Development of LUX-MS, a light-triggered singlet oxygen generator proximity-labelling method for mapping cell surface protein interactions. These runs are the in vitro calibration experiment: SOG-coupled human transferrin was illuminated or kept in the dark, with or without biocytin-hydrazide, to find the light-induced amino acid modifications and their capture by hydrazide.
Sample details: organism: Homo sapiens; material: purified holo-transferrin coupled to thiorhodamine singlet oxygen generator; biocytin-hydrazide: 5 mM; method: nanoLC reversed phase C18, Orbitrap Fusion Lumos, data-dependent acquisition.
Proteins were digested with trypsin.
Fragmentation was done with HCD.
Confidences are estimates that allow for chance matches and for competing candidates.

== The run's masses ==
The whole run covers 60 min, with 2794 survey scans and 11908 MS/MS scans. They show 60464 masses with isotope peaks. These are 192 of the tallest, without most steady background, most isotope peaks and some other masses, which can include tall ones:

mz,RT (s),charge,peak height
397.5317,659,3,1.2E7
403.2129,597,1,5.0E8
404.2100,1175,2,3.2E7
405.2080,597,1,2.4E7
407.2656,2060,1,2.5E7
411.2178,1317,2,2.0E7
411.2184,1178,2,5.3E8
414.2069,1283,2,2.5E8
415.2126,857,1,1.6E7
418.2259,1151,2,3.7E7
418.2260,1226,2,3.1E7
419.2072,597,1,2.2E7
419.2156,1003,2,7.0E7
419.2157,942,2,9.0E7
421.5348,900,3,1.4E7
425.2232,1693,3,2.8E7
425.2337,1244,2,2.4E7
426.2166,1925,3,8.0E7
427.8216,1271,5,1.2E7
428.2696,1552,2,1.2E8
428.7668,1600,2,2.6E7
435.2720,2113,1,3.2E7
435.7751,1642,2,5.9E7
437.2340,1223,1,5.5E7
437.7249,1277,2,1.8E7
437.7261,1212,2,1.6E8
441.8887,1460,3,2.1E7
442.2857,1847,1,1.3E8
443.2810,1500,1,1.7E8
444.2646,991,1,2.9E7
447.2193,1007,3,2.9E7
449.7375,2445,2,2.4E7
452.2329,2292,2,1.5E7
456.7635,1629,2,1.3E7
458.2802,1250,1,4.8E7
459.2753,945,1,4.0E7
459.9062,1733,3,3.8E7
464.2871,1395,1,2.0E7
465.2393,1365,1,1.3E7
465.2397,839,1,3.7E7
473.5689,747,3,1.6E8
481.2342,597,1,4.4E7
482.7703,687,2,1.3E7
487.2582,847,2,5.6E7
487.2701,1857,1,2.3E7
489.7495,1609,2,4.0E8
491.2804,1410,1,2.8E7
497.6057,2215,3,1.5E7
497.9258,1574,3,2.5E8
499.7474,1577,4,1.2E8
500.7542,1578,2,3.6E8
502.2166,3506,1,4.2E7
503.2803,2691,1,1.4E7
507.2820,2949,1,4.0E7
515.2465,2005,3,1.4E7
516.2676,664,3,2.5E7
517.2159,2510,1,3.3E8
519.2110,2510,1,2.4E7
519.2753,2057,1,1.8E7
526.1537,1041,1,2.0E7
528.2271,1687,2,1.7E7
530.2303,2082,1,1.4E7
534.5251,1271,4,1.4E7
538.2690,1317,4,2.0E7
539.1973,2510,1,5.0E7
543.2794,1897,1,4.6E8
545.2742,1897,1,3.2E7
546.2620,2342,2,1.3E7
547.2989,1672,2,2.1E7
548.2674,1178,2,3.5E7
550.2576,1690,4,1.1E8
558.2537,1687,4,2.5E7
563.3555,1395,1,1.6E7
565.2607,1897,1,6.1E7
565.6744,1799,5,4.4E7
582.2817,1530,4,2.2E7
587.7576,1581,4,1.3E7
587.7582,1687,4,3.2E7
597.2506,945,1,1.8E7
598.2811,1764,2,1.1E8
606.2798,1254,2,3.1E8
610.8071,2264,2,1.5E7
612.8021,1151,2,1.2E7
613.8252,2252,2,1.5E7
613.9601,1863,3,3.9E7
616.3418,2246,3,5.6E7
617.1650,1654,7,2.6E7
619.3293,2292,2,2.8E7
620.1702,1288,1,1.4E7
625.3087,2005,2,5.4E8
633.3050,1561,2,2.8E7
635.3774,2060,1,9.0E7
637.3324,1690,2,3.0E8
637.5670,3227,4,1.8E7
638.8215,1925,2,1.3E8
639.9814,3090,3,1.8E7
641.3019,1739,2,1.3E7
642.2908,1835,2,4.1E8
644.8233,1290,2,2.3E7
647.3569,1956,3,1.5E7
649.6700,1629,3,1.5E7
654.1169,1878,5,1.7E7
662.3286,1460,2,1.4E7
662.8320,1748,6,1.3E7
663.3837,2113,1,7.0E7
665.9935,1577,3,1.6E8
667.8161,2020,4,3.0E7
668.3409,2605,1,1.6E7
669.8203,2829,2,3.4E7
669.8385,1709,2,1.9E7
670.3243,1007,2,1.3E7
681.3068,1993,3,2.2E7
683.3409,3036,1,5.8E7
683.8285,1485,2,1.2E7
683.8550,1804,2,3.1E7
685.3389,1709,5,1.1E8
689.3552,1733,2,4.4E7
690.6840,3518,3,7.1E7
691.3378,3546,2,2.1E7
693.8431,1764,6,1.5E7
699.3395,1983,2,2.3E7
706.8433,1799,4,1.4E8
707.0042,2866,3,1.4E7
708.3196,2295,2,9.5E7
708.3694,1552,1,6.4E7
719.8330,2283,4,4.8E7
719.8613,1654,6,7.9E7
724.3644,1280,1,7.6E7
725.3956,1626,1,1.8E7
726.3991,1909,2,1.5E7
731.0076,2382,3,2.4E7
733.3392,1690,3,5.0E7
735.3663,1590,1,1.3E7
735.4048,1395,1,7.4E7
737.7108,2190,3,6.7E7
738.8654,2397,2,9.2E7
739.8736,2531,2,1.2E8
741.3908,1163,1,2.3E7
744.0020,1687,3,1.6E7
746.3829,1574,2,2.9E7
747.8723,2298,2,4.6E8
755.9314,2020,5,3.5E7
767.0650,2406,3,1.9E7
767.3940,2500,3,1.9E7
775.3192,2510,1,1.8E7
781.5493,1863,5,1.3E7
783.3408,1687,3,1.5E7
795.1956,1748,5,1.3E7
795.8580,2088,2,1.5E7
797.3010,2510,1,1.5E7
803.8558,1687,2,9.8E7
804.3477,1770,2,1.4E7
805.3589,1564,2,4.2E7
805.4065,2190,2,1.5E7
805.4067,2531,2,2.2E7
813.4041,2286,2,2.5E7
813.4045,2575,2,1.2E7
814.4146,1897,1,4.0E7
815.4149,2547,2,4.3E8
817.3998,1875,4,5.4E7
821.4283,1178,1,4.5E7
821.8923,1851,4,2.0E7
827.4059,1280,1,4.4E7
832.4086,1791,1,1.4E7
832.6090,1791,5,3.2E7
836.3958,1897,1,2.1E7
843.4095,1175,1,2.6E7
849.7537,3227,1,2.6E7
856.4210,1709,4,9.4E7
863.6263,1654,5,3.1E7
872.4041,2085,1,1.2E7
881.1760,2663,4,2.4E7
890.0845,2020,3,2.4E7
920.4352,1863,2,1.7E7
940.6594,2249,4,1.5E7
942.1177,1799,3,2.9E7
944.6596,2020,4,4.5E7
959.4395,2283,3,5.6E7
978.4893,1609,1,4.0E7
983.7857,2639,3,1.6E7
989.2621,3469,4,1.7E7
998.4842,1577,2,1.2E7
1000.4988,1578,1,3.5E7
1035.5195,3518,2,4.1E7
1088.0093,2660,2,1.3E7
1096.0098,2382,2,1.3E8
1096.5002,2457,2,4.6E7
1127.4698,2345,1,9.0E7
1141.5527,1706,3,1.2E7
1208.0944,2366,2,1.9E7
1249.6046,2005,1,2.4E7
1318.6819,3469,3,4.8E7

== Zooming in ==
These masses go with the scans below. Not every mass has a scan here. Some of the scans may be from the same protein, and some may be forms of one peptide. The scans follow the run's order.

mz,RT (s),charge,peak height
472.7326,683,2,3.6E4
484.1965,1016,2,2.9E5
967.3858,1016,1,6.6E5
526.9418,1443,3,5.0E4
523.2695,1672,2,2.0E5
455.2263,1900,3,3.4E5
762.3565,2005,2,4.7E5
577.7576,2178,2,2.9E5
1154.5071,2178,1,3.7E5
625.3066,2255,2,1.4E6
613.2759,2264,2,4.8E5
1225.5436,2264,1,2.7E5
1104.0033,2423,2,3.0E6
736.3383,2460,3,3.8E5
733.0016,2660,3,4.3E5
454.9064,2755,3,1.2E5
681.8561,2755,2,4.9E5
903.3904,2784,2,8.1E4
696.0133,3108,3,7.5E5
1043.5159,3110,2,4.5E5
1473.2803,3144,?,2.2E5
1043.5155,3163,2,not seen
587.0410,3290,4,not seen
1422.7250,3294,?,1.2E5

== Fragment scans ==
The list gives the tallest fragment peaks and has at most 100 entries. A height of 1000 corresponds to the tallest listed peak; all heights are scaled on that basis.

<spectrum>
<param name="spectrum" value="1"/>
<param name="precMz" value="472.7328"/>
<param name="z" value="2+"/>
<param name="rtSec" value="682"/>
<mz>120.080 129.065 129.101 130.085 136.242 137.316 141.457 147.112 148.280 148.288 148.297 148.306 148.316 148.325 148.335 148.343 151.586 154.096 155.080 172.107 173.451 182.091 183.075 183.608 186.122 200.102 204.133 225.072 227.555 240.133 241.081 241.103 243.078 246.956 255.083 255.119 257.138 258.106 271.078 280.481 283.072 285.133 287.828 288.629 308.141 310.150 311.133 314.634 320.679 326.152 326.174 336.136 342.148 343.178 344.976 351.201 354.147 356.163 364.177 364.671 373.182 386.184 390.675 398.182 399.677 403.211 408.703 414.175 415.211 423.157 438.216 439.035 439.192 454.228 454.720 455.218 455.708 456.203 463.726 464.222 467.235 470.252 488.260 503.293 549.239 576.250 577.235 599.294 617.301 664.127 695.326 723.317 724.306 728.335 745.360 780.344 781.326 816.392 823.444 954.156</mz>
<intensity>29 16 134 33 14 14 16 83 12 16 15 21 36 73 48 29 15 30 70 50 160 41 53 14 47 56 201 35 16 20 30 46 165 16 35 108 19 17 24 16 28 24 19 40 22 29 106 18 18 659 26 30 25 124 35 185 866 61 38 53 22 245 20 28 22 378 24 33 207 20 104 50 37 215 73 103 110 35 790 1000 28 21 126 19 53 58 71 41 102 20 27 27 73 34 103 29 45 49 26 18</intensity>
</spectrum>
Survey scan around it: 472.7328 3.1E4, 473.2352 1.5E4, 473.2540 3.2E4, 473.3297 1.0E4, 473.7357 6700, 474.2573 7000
Call: QAQEHFGK, 99%
Source protein: Serotransferrin (TF, P02787)
Ion assignments: precursor-NH3²⁺ 464.22, precursor-H2O²⁺ 463.73, y2 204.13, y3 351.20, y1-H2O 129.10, y4 488.26, b3-NH3 311.13, y6 745.36, y5 617.30, y1 147.11, b6-NH3 724.31, b5-NH3 577.24, b5-H2O 576.25, b2 200.10, y6-NH3²⁺ 364.67, b2-NH3 183.08, a2 172.11, y7 816.39, y2-H2O 186.12, b7-NH3 781.33, b2-H2O 182.09, y5-H2O 599.29, b5-H2O²⁺ 288.63, y6-H2O²⁺ 364.18, b4-H2O 439.19, y6-NH3 728.34, y1-NH3 130.09, EHF internal 414.18, F immonium 120.08, b7-H2O 780.34, b3-H2O 310.15, b6-H2O 723.32, HF internal 285.13, y7²⁺ 408.70, y6²⁺ 373.18, b7²⁺ 399.68, b7-H2O²⁺ 390.68, HF-CO internal 257.14, QE internal 258.11

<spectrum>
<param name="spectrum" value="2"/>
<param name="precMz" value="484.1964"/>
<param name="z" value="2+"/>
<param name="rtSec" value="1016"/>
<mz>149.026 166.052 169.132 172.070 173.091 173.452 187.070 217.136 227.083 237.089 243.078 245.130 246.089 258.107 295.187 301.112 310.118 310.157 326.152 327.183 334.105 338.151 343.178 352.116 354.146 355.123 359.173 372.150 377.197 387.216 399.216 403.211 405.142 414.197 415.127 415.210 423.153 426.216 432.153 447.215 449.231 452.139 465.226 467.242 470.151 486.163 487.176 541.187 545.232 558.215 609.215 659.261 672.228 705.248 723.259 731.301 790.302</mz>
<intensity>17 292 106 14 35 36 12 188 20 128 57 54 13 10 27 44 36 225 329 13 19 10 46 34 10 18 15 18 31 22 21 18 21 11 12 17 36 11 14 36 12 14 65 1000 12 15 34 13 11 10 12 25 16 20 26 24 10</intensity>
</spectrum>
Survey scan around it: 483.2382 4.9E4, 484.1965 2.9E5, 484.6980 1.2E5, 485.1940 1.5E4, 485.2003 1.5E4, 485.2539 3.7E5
Call: IMNGEADAM(ox), 99%
Source protein: Serotransferrin (TF, P02787)
Ion assignments: y1 166.05, a2 217.14, y2 237.09, b2 245.13, NGE internal 301.11, y4 423.15, y2-CH4SO 173.09, y3 352.12, y7 723.26, y7-CH4SO 659.26, b7 731.30, y4-H2O 405.14, y7-H2O 705.25, y3-H2O 334.11, NGEA internal 372.15, b3 359.17, MNGE internal 432.15, y6 609.22, b5 545.23, y8-CH4SO 790.30, GEA internal 258.11

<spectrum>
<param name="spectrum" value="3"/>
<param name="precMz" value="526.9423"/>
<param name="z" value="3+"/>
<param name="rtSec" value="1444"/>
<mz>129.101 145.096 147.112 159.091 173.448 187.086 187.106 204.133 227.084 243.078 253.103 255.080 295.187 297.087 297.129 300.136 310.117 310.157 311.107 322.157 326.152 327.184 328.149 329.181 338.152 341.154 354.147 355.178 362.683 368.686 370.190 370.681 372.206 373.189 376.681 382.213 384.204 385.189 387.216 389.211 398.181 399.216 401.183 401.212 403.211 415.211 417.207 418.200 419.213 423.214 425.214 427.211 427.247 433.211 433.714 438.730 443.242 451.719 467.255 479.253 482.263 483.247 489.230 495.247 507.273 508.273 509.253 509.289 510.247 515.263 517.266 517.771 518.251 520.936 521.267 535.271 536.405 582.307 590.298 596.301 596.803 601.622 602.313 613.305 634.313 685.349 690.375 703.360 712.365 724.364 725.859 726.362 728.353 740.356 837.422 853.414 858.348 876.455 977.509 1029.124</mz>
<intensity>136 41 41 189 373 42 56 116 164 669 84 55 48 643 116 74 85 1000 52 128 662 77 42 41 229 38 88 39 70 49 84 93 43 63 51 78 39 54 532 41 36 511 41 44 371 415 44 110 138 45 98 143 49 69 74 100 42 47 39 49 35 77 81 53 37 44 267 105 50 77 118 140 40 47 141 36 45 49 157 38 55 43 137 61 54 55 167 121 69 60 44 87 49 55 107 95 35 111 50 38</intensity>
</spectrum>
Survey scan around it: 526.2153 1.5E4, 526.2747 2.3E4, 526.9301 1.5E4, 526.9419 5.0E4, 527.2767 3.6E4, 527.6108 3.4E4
Call: no confident match

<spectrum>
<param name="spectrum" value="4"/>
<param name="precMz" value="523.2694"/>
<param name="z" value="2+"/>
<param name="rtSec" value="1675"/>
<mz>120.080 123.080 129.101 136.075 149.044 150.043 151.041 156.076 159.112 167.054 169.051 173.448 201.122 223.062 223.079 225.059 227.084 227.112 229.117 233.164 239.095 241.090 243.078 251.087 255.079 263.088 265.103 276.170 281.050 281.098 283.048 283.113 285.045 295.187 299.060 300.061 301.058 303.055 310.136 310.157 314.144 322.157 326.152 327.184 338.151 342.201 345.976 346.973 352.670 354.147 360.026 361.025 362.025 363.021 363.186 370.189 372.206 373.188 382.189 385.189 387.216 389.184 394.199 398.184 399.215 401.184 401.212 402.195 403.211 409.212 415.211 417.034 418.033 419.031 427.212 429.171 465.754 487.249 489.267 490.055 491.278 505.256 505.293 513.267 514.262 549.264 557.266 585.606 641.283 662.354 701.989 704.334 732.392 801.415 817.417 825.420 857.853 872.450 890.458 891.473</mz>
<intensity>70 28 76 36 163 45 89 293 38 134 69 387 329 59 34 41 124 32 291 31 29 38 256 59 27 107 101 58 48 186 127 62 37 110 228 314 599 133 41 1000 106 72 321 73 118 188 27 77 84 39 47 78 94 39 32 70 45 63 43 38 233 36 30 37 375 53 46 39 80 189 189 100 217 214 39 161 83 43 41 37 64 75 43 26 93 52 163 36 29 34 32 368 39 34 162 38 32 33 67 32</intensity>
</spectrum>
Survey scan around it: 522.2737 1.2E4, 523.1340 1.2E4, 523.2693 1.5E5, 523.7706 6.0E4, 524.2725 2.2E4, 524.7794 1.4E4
Call: DLLFKDSAH, 99%
Source protein: Serotransferrin (TF, P02787)
Ion assignments: y6 704.33, a2 201.12, y1 156.08, b2 229.12, y7²⁺ 409.21, b3 342.20, y5 557.27, y7 817.42, y4 429.17, y3 314.14, precursor-H2O²⁺ 514.26, y6²⁺ 352.67, y8²⁺ 465.75, F immonium 120.08, b8 890.46, b7-H2O²⁺ 401.21, b4 489.27, KDSA internal 402.20, b6 732.39, b7-H2O 801.42, b8-H2O 872.45, y2 227.11

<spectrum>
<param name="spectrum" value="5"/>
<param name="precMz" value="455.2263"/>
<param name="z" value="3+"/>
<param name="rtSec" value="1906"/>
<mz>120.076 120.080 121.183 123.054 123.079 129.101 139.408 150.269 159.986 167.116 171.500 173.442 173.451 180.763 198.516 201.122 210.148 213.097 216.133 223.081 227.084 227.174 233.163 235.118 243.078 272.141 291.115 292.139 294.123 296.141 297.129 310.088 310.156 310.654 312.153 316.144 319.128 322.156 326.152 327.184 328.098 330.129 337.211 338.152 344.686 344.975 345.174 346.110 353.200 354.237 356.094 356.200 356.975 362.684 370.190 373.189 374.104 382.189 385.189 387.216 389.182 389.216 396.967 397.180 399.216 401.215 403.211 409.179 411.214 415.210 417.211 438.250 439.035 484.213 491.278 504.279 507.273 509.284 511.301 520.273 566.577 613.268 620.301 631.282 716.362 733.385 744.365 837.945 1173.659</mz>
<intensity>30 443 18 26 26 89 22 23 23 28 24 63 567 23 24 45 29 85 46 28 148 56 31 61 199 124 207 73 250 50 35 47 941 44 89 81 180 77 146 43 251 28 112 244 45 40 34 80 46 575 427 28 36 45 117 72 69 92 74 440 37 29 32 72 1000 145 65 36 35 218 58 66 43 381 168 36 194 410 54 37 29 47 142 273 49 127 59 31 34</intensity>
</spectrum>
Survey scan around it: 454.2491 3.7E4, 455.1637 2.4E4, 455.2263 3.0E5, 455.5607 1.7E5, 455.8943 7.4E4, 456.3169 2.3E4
Call: SKEFQLFSSPHG, 99%
Source protein: Serotransferrin (TF, P02787)
Ion assignments: F immonium 120.08, y5 484.21, y6 631.28, b5 620.30, b6 733.39, y2 213.10, y6²⁺ 316.14, y3-H2O 292.14, y4 397.18, y7 744.37, b6-NH3 716.36, y6-H2O 613.27, b2 216.13, b5²⁺ 310.65, SSPH internal 409.18, b3 345.17, FQL internal 389.22

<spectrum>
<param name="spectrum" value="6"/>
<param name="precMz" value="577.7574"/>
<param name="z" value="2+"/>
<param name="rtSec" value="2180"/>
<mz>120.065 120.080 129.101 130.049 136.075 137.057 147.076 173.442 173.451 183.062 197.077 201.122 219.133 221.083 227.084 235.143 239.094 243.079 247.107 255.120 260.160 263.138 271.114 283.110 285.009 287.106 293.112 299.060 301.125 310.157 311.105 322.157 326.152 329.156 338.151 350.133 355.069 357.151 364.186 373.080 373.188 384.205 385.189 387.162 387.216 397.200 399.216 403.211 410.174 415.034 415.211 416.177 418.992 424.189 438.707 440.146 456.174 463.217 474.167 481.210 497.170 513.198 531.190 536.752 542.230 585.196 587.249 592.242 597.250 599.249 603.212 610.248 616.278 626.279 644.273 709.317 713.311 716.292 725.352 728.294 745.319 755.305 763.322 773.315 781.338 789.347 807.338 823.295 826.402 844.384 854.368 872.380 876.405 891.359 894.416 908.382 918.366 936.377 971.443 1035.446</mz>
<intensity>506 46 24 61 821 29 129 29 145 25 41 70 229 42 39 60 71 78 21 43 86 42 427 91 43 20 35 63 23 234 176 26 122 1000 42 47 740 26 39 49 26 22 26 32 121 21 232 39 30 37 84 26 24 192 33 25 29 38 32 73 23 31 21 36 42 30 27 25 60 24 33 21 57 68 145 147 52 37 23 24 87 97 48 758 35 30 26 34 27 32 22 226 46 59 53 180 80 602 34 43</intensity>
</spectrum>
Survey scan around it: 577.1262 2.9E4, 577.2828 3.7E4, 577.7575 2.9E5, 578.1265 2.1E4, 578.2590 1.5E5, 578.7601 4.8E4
Call: M(ox)YLGYEYVT, 99%
Source protein: Serotransferrin (TF, P02787)
Ion assignments: Y immonium 136.08, b6 773.32, b7 936.38, y1 120.07, y2 219.13, b7-CH4SO 872.38, b3 424.19, a7 908.38, b2 311.11, b6-CH4SO 709.32, b5 644.27, b6-H2O 755.31, a2 283.11, a6 745.32, b7-H2O 918.37, b4 481.21, y2-H2O 201.12, a5 616.28, y6-H2O 713.31, GYE internal 350.13, b8 1035.45, y3-H2O 364.19, LGYE internal 463.22, b8-CH4SO 971.44, GYEY internal 513.20, YEY internal 456.17, y7-H2O 826.40, b2-CH4SO 247.11

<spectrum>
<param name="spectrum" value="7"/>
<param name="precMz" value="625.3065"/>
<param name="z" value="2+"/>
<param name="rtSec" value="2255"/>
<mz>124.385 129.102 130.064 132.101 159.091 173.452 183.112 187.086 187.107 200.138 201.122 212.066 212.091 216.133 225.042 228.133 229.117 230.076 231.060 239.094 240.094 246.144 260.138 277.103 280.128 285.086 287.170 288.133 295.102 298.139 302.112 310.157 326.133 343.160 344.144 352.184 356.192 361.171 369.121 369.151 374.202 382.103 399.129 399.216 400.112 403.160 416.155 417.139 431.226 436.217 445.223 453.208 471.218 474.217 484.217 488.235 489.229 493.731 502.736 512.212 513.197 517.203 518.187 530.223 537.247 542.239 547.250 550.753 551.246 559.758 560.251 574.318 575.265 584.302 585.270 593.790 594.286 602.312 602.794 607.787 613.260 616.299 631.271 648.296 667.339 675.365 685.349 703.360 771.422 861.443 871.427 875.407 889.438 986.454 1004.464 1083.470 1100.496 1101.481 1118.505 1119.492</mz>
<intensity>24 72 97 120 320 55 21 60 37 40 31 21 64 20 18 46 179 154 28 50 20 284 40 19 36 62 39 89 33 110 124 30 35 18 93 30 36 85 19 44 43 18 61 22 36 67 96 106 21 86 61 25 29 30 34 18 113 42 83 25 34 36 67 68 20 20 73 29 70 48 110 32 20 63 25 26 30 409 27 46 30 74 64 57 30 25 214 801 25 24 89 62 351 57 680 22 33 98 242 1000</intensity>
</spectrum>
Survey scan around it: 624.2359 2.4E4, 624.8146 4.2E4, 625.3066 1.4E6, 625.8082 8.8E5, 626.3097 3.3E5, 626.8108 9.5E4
Call: KSASDLTWDNL, 99%
Source protein: Serotransferrin (TF, P02787)
Ion assignments: b7 703.36, b9 1004.46, b6 602.31, b8 889.44, W immonium 159.09, y2 246.14, b10 1118.51, b7-H2O 685.35, y2-NH3 229.12, DN internal 230.08, WD internal 302.11, y1 132.10, b5 489.23, b10-NH3 1101.48, WDN internal 416.16, y3-NH3 344.14, b8-H2O 871.43, TW internal 288.13, b8-H2O²⁺ 436.22, y3 361.17, b9²⁺ 502.74, precursor-H2O²⁺ 616.30, y4 547.25, b10-NH3²⁺ 551.25, y4-NH3 530.22, TWD internal 403.16, y5-NH3 631.27, b6-H2O 584.30, b8²⁺ 445.22, b9-H2O 986.45, y5 648.30, b10²⁺ 559.76, y2-H2O 228.13, b4 374.20, b9-H2O²⁺ 493.73, TW-CO internal 260.14, b3 287.17, b4-H2O 356.19, TWDN internal 517.20, b10-H2O 1100.50, a6 574.32, b7²⁺ 352.18, b10-H2O²⁺ 550.75, b5-H2O 471.22, a7 675.37, a8 861.44, b2 216.13, y3-H2O 343.16

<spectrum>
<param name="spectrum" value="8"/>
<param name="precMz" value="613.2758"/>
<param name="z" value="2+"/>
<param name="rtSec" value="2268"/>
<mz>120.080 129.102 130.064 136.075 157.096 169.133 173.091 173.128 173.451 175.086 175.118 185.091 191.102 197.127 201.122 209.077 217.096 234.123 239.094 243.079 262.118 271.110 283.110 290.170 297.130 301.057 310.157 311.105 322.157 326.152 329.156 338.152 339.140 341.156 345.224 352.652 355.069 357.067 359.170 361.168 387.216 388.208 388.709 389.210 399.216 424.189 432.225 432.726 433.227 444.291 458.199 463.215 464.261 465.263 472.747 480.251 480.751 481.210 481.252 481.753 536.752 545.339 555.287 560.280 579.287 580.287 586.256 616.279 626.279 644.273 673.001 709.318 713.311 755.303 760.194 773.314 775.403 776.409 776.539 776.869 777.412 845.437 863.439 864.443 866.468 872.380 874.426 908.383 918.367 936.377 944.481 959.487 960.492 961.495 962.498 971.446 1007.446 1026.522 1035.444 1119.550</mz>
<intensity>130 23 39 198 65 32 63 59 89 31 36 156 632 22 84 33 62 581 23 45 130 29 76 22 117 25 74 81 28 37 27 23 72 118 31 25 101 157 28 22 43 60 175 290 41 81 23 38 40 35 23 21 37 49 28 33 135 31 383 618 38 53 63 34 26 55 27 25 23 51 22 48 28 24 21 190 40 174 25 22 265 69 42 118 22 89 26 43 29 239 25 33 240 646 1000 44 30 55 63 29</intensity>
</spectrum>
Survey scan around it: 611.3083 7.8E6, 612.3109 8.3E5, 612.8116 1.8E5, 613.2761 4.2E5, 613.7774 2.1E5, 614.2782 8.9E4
Against scan 6, the neutral mass is about 71.04 Da heavier. Recurring here: that scan's b2, b3, b4, b5, b6, b7 and b8. Shifted by that mass: scan 6's y1 to 191.10 (y2 here), y2 to 290.17 (y3 here).
Call: M(ox)YLGYEYVTA, 99%
Source protein: Serotransferrin (TF, P02787)
Ion assignments: y2 191.10, b7 936.38, Y immonium 136.08, b6 773.31, b7-CH4SO 872.38, b3 424.19, b2 311.11, a2 283.11, y2-H2O 173.09, b8 1035.44, b5 644.27, b6-CH4SO 709.32, b8-CH4SO 971.45, a7 908.38, b4 481.21, a8 1007.45, b7-H2O 918.37, a5 616.28, b6-H2O 755.30, y3 290.17

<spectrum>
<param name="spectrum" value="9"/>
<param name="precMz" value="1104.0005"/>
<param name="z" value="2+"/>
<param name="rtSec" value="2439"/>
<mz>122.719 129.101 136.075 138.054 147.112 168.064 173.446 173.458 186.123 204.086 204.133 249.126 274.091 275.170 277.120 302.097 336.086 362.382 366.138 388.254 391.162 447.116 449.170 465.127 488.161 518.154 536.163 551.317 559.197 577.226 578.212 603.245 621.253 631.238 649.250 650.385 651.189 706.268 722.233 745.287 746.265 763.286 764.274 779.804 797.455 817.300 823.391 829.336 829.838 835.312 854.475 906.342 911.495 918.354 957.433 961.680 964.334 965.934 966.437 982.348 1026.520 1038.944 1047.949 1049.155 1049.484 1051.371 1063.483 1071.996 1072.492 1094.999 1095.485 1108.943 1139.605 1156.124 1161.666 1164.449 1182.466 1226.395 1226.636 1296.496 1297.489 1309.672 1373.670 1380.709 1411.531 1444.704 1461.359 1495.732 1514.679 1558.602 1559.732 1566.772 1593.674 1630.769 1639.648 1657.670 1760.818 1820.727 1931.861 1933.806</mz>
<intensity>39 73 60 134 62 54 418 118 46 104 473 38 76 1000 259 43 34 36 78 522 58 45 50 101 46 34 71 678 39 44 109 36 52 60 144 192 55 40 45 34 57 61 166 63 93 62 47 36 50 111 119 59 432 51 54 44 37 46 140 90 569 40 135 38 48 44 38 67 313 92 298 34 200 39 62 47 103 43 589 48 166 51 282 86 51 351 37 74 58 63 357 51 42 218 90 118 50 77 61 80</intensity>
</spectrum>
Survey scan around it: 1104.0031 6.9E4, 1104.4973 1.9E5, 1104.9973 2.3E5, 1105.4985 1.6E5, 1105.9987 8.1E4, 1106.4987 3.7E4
Call: IM(diox)NGEADAM(ox)SLDGGFVYIAGK, 85%
Source protein: Serotransferrin (TF, P02787)
Ion assignments: y3 275.17, y5 551.32, y12 1226.64, y10 1026.52, y4 388.25, y2 204.13, y9 911.50, y15 1559.73, y14 1444.70, precursor-NH3²⁺ 1095.49, y13 1373.67, b2 277.12, y16 1630.77, y11 1139.61, y6 650.39, y8 854.48, y7 797.46, precursor-H2O²⁺ 1095.00, b16-NH3 1639.65, y14-CH4SO 1380.71, y15-CH4SO 1495.73, y1-H2O 129.10, precursor-CH4SO²⁺ 1072.00, b8-NH3 817.30, y1 147.11, b7 763.29, Y immonium 136.08, b6-NH3 631.24, b3 391.16, b7-NH3 746.27, y19-NH3²⁺ 957.43, y13-CH4SO 1309.67, y16-CH4SO 1566.77, b12 1296.50, b11-NH3 1164.45, y19²⁺ 965.93, y2-H2O 186.12, b5 577.23, b10-NH3 1051.37, y20-NH3²⁺ 1038.94, a2 249.13, b9-NH3 964.33

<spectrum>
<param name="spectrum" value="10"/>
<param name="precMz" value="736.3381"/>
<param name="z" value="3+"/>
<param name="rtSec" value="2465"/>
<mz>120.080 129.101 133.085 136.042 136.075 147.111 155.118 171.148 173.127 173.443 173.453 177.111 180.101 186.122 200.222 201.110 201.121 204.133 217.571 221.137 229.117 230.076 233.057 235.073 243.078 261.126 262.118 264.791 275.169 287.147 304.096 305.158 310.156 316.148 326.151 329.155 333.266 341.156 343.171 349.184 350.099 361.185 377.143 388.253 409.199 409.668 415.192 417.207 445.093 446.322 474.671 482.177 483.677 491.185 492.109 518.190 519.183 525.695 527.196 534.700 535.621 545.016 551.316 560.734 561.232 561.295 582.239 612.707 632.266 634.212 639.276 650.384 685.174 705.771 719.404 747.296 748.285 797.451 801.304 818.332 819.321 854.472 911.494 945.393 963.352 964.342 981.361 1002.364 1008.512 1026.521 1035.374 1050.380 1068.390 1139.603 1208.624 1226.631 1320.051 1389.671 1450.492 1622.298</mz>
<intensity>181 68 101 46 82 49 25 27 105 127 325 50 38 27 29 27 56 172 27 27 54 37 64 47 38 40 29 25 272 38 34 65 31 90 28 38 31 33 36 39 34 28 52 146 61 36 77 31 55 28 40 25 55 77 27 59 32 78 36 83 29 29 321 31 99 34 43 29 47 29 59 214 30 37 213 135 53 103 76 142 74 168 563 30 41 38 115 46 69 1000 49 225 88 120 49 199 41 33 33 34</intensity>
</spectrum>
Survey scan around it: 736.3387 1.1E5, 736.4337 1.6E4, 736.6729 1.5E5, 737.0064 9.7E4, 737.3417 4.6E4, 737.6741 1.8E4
Same neutral mass as scan 9, at another charge and at about the same time. A modification may sit on another residue here, which would move the fragments between the two sites. The peaks in common include scan 9's y5, y6, y7, y8, y9, y10, y11 and y12.
Call: IM(ox)NGEADAM(diox)SLDGGFVYIAGK, 90%
Source protein: Serotransferrin (TF, P02787)
Ion assignments: y10 1026.52, y9 911.49, y5 551.32, y3 275.17, b10-H2O 1050.38, y6 650.38, y12 1226.63, F immonium 120.08, y2 204.13, y8 854.47, y4 388.25, b8 818.33, b7 747.30, y11 1139.60, b9 981.36, SL-CO internal 173.13, y7 797.45, b5 561.23, SLD internal 316.15, b10 1068.39, Y immonium 136.08, b8-NH3 801.30, y10-H2O 1008.51, y1-H2O 129.10, SL internal 201.12, LD internal 229.12, DGGF internal 377.14, y12-H2O 1208.62, y1 147.11, AM(diox) internal 235.07, b6 632.27, b9-H2O 963.35, b2 261.13, b9-NH3 964.34, DGG internal 230.08, DAM(diox) internal 350.10, y11-H2O²⁺ 561.30, y13 1389.67, GGF internal 262.12, GGFV internal 361.19, y2-H2O 186.12

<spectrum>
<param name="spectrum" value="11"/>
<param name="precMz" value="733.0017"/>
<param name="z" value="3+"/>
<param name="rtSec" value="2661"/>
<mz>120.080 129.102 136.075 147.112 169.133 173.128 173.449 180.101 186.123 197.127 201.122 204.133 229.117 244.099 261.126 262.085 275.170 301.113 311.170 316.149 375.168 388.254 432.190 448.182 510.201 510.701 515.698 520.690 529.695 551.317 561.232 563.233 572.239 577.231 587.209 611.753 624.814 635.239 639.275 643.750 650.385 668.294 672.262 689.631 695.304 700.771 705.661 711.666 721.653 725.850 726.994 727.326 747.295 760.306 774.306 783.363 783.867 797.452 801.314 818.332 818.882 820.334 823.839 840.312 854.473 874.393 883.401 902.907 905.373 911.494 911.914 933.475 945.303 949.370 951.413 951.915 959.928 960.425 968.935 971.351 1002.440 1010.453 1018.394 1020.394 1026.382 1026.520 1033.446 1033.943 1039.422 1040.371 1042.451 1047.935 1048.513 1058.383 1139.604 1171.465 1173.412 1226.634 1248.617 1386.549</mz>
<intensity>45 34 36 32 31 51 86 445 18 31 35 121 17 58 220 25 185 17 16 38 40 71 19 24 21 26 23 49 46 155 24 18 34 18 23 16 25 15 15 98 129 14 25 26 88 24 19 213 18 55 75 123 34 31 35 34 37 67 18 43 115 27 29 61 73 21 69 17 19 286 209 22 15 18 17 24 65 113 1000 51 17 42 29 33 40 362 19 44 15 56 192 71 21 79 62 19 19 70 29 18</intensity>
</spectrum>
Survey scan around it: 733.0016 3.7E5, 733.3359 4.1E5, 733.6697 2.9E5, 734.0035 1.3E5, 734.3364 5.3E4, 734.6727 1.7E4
Call: not identified

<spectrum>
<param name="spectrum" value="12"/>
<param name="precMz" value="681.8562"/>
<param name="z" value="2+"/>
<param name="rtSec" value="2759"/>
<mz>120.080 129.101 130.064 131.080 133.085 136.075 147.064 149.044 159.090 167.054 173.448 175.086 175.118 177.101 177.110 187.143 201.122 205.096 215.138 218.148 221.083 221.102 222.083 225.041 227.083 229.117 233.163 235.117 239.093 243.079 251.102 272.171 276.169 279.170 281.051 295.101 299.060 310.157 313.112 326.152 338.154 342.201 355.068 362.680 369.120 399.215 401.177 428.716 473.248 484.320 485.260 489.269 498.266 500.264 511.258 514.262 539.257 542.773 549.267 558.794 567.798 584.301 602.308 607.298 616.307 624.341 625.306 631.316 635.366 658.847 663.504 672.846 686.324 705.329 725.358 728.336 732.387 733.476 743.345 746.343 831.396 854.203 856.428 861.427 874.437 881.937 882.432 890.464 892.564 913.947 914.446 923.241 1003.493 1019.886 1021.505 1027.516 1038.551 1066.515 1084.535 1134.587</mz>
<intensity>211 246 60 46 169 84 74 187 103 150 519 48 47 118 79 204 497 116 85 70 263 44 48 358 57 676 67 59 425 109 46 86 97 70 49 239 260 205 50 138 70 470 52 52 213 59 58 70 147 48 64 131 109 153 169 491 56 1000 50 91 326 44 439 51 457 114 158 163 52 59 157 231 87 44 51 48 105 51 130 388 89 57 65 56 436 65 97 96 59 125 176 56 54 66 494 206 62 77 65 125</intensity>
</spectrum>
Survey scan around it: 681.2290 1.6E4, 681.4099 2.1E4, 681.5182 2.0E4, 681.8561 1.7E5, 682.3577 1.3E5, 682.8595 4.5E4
Against scan 4, this peptide measures about 317.17 Da heavier. The peaks in common include that scan's b2, b3, b4, b6 and b8. Shifted by that mass: that scan's y1 to 473.25 (y4 here), y3 to 631.32 (y6 here), y4 to 746.34 (y7 here), y5 to 874.44 (y8 here), y6 to 1021.51 (y9 here).
Call: DLLFKDSAHGFL, 99%
Source protein: Serotransferrin (TF, P02787)
Ion assignments: b10²⁺ 542.77, b2 229.12, a2 201.12, y9 1021.51, b9²⁺ 514.26, b3 342.20, b11²⁺ 616.31, y8 874.44, y7 746.34, y10²⁺ 567.80, precursor-H2O²⁺ 672.85, F immonium 120.08, b9 1027.52, y9²⁺ 511.26, y6 631.32, y4 473.25, b4 489.27, y10 1134.59, GF-CO internal 177.10, GF internal 205.10, y11²⁺ 624.34, b6 732.39, FK internal 276.17, b8 890.46, y10-H2O²⁺ 558.79, y2 279.17, y8-H2O²⁺ 428.72, y8-H2O 856.43, b10 1084.54, y9-H2O 1003.49, b11-H2O²⁺ 607.30, y7-H2O 728.34

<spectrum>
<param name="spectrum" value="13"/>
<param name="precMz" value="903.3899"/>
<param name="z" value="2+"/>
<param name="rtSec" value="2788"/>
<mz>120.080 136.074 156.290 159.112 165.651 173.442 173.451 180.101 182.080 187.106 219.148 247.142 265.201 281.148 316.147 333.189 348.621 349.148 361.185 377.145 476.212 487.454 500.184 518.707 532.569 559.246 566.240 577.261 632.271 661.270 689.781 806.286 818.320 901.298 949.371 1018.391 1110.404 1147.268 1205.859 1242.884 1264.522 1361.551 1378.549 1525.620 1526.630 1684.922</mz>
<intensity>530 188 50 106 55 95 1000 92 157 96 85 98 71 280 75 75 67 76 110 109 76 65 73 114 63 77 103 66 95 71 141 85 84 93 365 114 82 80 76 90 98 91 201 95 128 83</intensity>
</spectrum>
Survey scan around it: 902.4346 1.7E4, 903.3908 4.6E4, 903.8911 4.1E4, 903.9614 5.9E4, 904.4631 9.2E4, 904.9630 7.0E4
Call: IM(ox)NGEADAMSLDGGFVY, 90%
Source protein: Serotransferrin (TF, P02787)
Ion assignments: F immonium 120.08, b9 949.37, y2 281.15, b14 1378.55, Y immonium 136.07, y1 182.08, b15 13C 1526.63, b10-H2O 1018.39, GGFV internal 361.19, DGGF internal 377.15, b12 1264.52, b15 1525.62, b6 632.27, b8 818.32, SLD internal 316.15

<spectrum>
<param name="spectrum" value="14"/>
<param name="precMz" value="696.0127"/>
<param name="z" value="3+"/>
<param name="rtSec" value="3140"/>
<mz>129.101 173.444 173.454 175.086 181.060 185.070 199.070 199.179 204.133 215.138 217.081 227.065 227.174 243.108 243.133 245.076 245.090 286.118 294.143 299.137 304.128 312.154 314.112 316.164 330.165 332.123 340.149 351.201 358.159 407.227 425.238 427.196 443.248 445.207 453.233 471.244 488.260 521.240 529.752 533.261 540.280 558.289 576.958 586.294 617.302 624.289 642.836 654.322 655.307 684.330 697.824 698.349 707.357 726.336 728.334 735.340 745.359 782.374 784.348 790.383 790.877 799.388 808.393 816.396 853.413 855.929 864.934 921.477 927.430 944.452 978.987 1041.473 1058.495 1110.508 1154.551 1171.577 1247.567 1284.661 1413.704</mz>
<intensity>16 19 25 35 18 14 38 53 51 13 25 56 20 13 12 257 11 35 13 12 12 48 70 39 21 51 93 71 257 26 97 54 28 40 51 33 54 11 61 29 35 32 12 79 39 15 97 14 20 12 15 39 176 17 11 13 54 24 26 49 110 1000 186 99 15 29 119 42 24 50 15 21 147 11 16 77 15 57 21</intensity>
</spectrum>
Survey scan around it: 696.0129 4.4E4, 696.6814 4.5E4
Against scan 1, the neutral mass is about 1141.57 Da heavier. The peaks in common include that scan's y2, y3, y4, y5, y6 and y7.
Call: EDLIW(ox)ELLNQAQEHFGK, 90%
Source protein: Serotransferrin (TF, P02787)
Ion assignments: b2 245.08, b3 358.16, y13²⁺ 808.39, y12²⁺ 707.36, y9 1058.50, y14²⁺ 864.93, y7 816.40, y11²⁺ 642.84, b3-H2O 340.15, y10²⁺ 586.29, y10 1171.58, y3 351.20, W(ox)E-H2O internal 314.11, y9²⁺ 529.75, y11 1284.66, b2-H2O 227.07, y6 745.36, y4 488.26, IW(ox)E-H2O internal 427.20, LI-CO internal 199.18, b4-H2O 453.23, y2 204.13, W(ox)E internal 332.12, y8 944.45, y15²⁺ 921.48, IW(ox)E internal 445.21, y12-H2O²⁺ 698.35, y5 617.30, IW(ox) internal 316.16, b4 471.24, LIW(ox)E internal 558.29, y14-H2O²⁺ 855.93, a4 443.25, b6-H2O 784.35, a2 217.08, y8-NH3 927.43, y12 1413.70, y9-NH3 1041.47, a3 330.17, LI internal 227.17, b5-H2O 655.31, y1-H2O 129.10, y10-NH3 1154.55, y16²⁺ 978.99, EL-CO internal 215.14, NQ internal 243.11, W(ox)E-CO internal 304.13, y14³⁺ 576.96, EL internal 243.13, y9-NH3²⁺ 521.24, y6-NH3 728.33

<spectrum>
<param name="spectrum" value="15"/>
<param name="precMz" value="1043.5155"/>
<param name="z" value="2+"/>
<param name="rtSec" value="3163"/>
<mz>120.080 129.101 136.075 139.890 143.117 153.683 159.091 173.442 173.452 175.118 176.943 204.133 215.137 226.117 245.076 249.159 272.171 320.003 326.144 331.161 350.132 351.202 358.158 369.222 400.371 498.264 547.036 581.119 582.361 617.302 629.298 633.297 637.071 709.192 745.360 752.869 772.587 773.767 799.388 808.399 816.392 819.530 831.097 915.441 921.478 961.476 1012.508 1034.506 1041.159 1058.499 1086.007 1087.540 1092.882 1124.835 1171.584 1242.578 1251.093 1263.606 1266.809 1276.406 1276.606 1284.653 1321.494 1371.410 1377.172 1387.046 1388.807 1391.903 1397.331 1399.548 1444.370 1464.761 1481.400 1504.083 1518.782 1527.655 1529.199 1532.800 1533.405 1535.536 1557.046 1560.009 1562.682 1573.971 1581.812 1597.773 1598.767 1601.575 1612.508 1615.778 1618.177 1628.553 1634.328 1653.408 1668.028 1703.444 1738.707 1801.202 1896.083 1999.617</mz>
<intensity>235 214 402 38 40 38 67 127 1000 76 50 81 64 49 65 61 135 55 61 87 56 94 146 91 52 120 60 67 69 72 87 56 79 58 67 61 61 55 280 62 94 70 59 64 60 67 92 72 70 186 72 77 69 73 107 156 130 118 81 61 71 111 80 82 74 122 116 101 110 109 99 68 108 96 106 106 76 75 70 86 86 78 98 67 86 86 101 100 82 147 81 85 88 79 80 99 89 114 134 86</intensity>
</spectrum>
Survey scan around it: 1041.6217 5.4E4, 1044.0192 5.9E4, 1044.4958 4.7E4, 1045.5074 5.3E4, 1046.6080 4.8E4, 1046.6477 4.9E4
Same neutral mass as scan 14, at another charge and at about the same time. The peaks in common include scan 14's y5, y6, y7, y9, y10, y11, y13²⁺ and y15²⁺.
Call: EDLIW(ox)ELLNQAQEHFGK, 75%
Source protein: Serotransferrin (TF, P02787), if the peptide is right
Ion assignments: F immonium 120.08, y1-H2O 129.10, y9 1058.50, y13 1615.78, b3 358.16, y11 1284.65, y10 1171.58, b13 1598.77, y7 816.39, y3 351.20, y13-H2O 1597.77, y2 204.13, y5 617.30, precursor-H2O²⁺ 1034.51, W immonium 159.09, y6 745.36, b2 245.08, b7 915.44, y13²⁺ 808.40, y15²⁺ 921.48

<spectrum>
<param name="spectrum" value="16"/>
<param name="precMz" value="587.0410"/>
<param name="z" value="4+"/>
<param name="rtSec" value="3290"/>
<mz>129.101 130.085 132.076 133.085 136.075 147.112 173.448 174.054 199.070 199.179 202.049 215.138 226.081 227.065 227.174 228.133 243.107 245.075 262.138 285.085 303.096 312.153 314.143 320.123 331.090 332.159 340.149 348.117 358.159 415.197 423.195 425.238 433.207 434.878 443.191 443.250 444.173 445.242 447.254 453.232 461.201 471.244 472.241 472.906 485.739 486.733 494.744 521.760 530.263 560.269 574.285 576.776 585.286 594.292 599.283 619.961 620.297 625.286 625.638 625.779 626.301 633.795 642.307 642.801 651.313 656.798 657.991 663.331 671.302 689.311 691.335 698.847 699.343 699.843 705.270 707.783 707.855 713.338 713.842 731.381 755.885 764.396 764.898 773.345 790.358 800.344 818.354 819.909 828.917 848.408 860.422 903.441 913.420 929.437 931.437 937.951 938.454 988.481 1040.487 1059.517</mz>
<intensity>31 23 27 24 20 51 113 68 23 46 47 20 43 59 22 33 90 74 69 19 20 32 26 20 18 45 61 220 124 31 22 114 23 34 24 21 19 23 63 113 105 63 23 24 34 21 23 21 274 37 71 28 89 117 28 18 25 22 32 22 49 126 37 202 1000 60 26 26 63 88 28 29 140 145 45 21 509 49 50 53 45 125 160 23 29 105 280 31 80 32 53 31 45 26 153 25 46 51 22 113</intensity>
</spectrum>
Relative to scan 14, this peptide measures about 259.12 Da heavier. Shared peaks include that scan's b2, b3 and b4. Shifted by that mass, divided by the ion's charge: that scan's y13²⁺ to 937.95 (y15²⁺ here), y14³⁺ to 663.33 (y16³⁺ here).
Call: EDLIW(diox)ELLNQAQEHFGKDK, 90%
Source protein: Serotransferrin (TF, P02787)
Ion assignments: y11²⁺ 651.31, y12²⁺ 707.86, b6 818.35, y9²⁺ 530.26, W(diox)E internal 348.12, y11-NH3²⁺ 642.80, y13²⁺ 13C 764.90, b7 931.44, y12-NH3²⁺ 13C 699.84, y12-NH3²⁺ 699.34, y13²⁺ 764.40, b3 358.16, y10²⁺ 594.29, b4-H2O 453.23, y9 1059.52, b6-H2O 800.34, IW(diox)E internal 461.20, NQ internal 243.11, y10-H2O²⁺ 585.29, b5 689.31, y14²⁺ 828.92, b2 245.08, LIW(diox)E internal 574.29, y2 262.14, b5-H2O 671.30, y4 447.25, b4 471.24, b3-H2O 340.15, b2-H2O 227.07, y7 860.42, y6 731.38, y8 988.48, y1 147.11, y15²⁺ 13C 938.45, LI-CO internal 199.18, IW(diox) internal 332.16, y13-NH3²⁺ 755.89, b7-H2O 913.42, y11-H2O²⁺ 642.31, DLIW(diox) internal 560.27, y8-H2O²⁺ 485.74, LN internal 228.13, y15³⁺ 625.64, y1-H2O 129.10, y14-H2O²⁺ 819.91, a7 903.44, a6 790.36, y12-H2O²⁺ 698.85, NQA internal 314.14, y15-NH3²⁺ 929.44, y16³⁺ 663.33, y15²⁺ 937.95, IW(diox)E-H2O internal 443.19, y1-NH3 130.09, y8²⁺ 494.74, y12³⁺ 472.24, LIW(diox) internal 445.24, LI internal 227.17, a4 443.25, W(diox)E-CO internal 320.12

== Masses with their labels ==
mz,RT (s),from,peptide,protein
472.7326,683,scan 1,QAQEHFGK,TF
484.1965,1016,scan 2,IMNGEADAM(ox),TF
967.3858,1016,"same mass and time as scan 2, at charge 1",IMNGEADAM(ox),TF
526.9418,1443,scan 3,unknown,-
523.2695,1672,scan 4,DLLFKDSAH,TF
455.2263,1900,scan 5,SKEFQLFSSPHG,TF
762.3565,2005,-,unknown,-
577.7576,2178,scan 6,M(ox)YLGYEYVT,TF
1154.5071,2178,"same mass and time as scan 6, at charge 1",M(ox)YLGYEYVT,TF
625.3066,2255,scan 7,KSASDLTWDNL,TF
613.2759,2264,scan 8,M(ox)YLGYEYVTA,TF
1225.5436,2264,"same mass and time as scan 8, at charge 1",M(ox)YLGYEYVTA,TF
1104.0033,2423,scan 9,IM(diox)NGEADAM(ox)SLDGGFVYIAGK,TF
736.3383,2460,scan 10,IM(ox)NGEADAM(diox)SLDGGFVYIAGK,TF
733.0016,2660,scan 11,unknown,-
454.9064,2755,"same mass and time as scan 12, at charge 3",DLLFKDSAHGFL,TF
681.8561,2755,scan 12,DLLFKDSAHGFL,TF
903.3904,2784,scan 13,IM(ox)NGEADAMSLDGGFVY,TF
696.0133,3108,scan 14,EDLIW(ox)ELLNQAQEHFGK,TF
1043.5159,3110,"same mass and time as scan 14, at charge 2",EDLIW(ox)ELLNQAQEHFGK,TF
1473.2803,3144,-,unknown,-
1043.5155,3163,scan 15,EDLIW(ox)ELLNQAQEHFGK (uncertain),"TF, if the peptide is right"
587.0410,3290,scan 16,EDLIW(diox)ELLNQAQEHFGKDK,TF
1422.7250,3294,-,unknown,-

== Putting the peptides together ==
- Scans 1, 2, 4, 5, 6, 7, 8, 9, 10, 12, 13, 14 and 16: 12 peptides of Serotransferrin (TF, P02787). These scans cover residues 279-309, 311-322, 332-341, 400-420 and 453-463 of its 698 residues. Scan 15 may belong here too.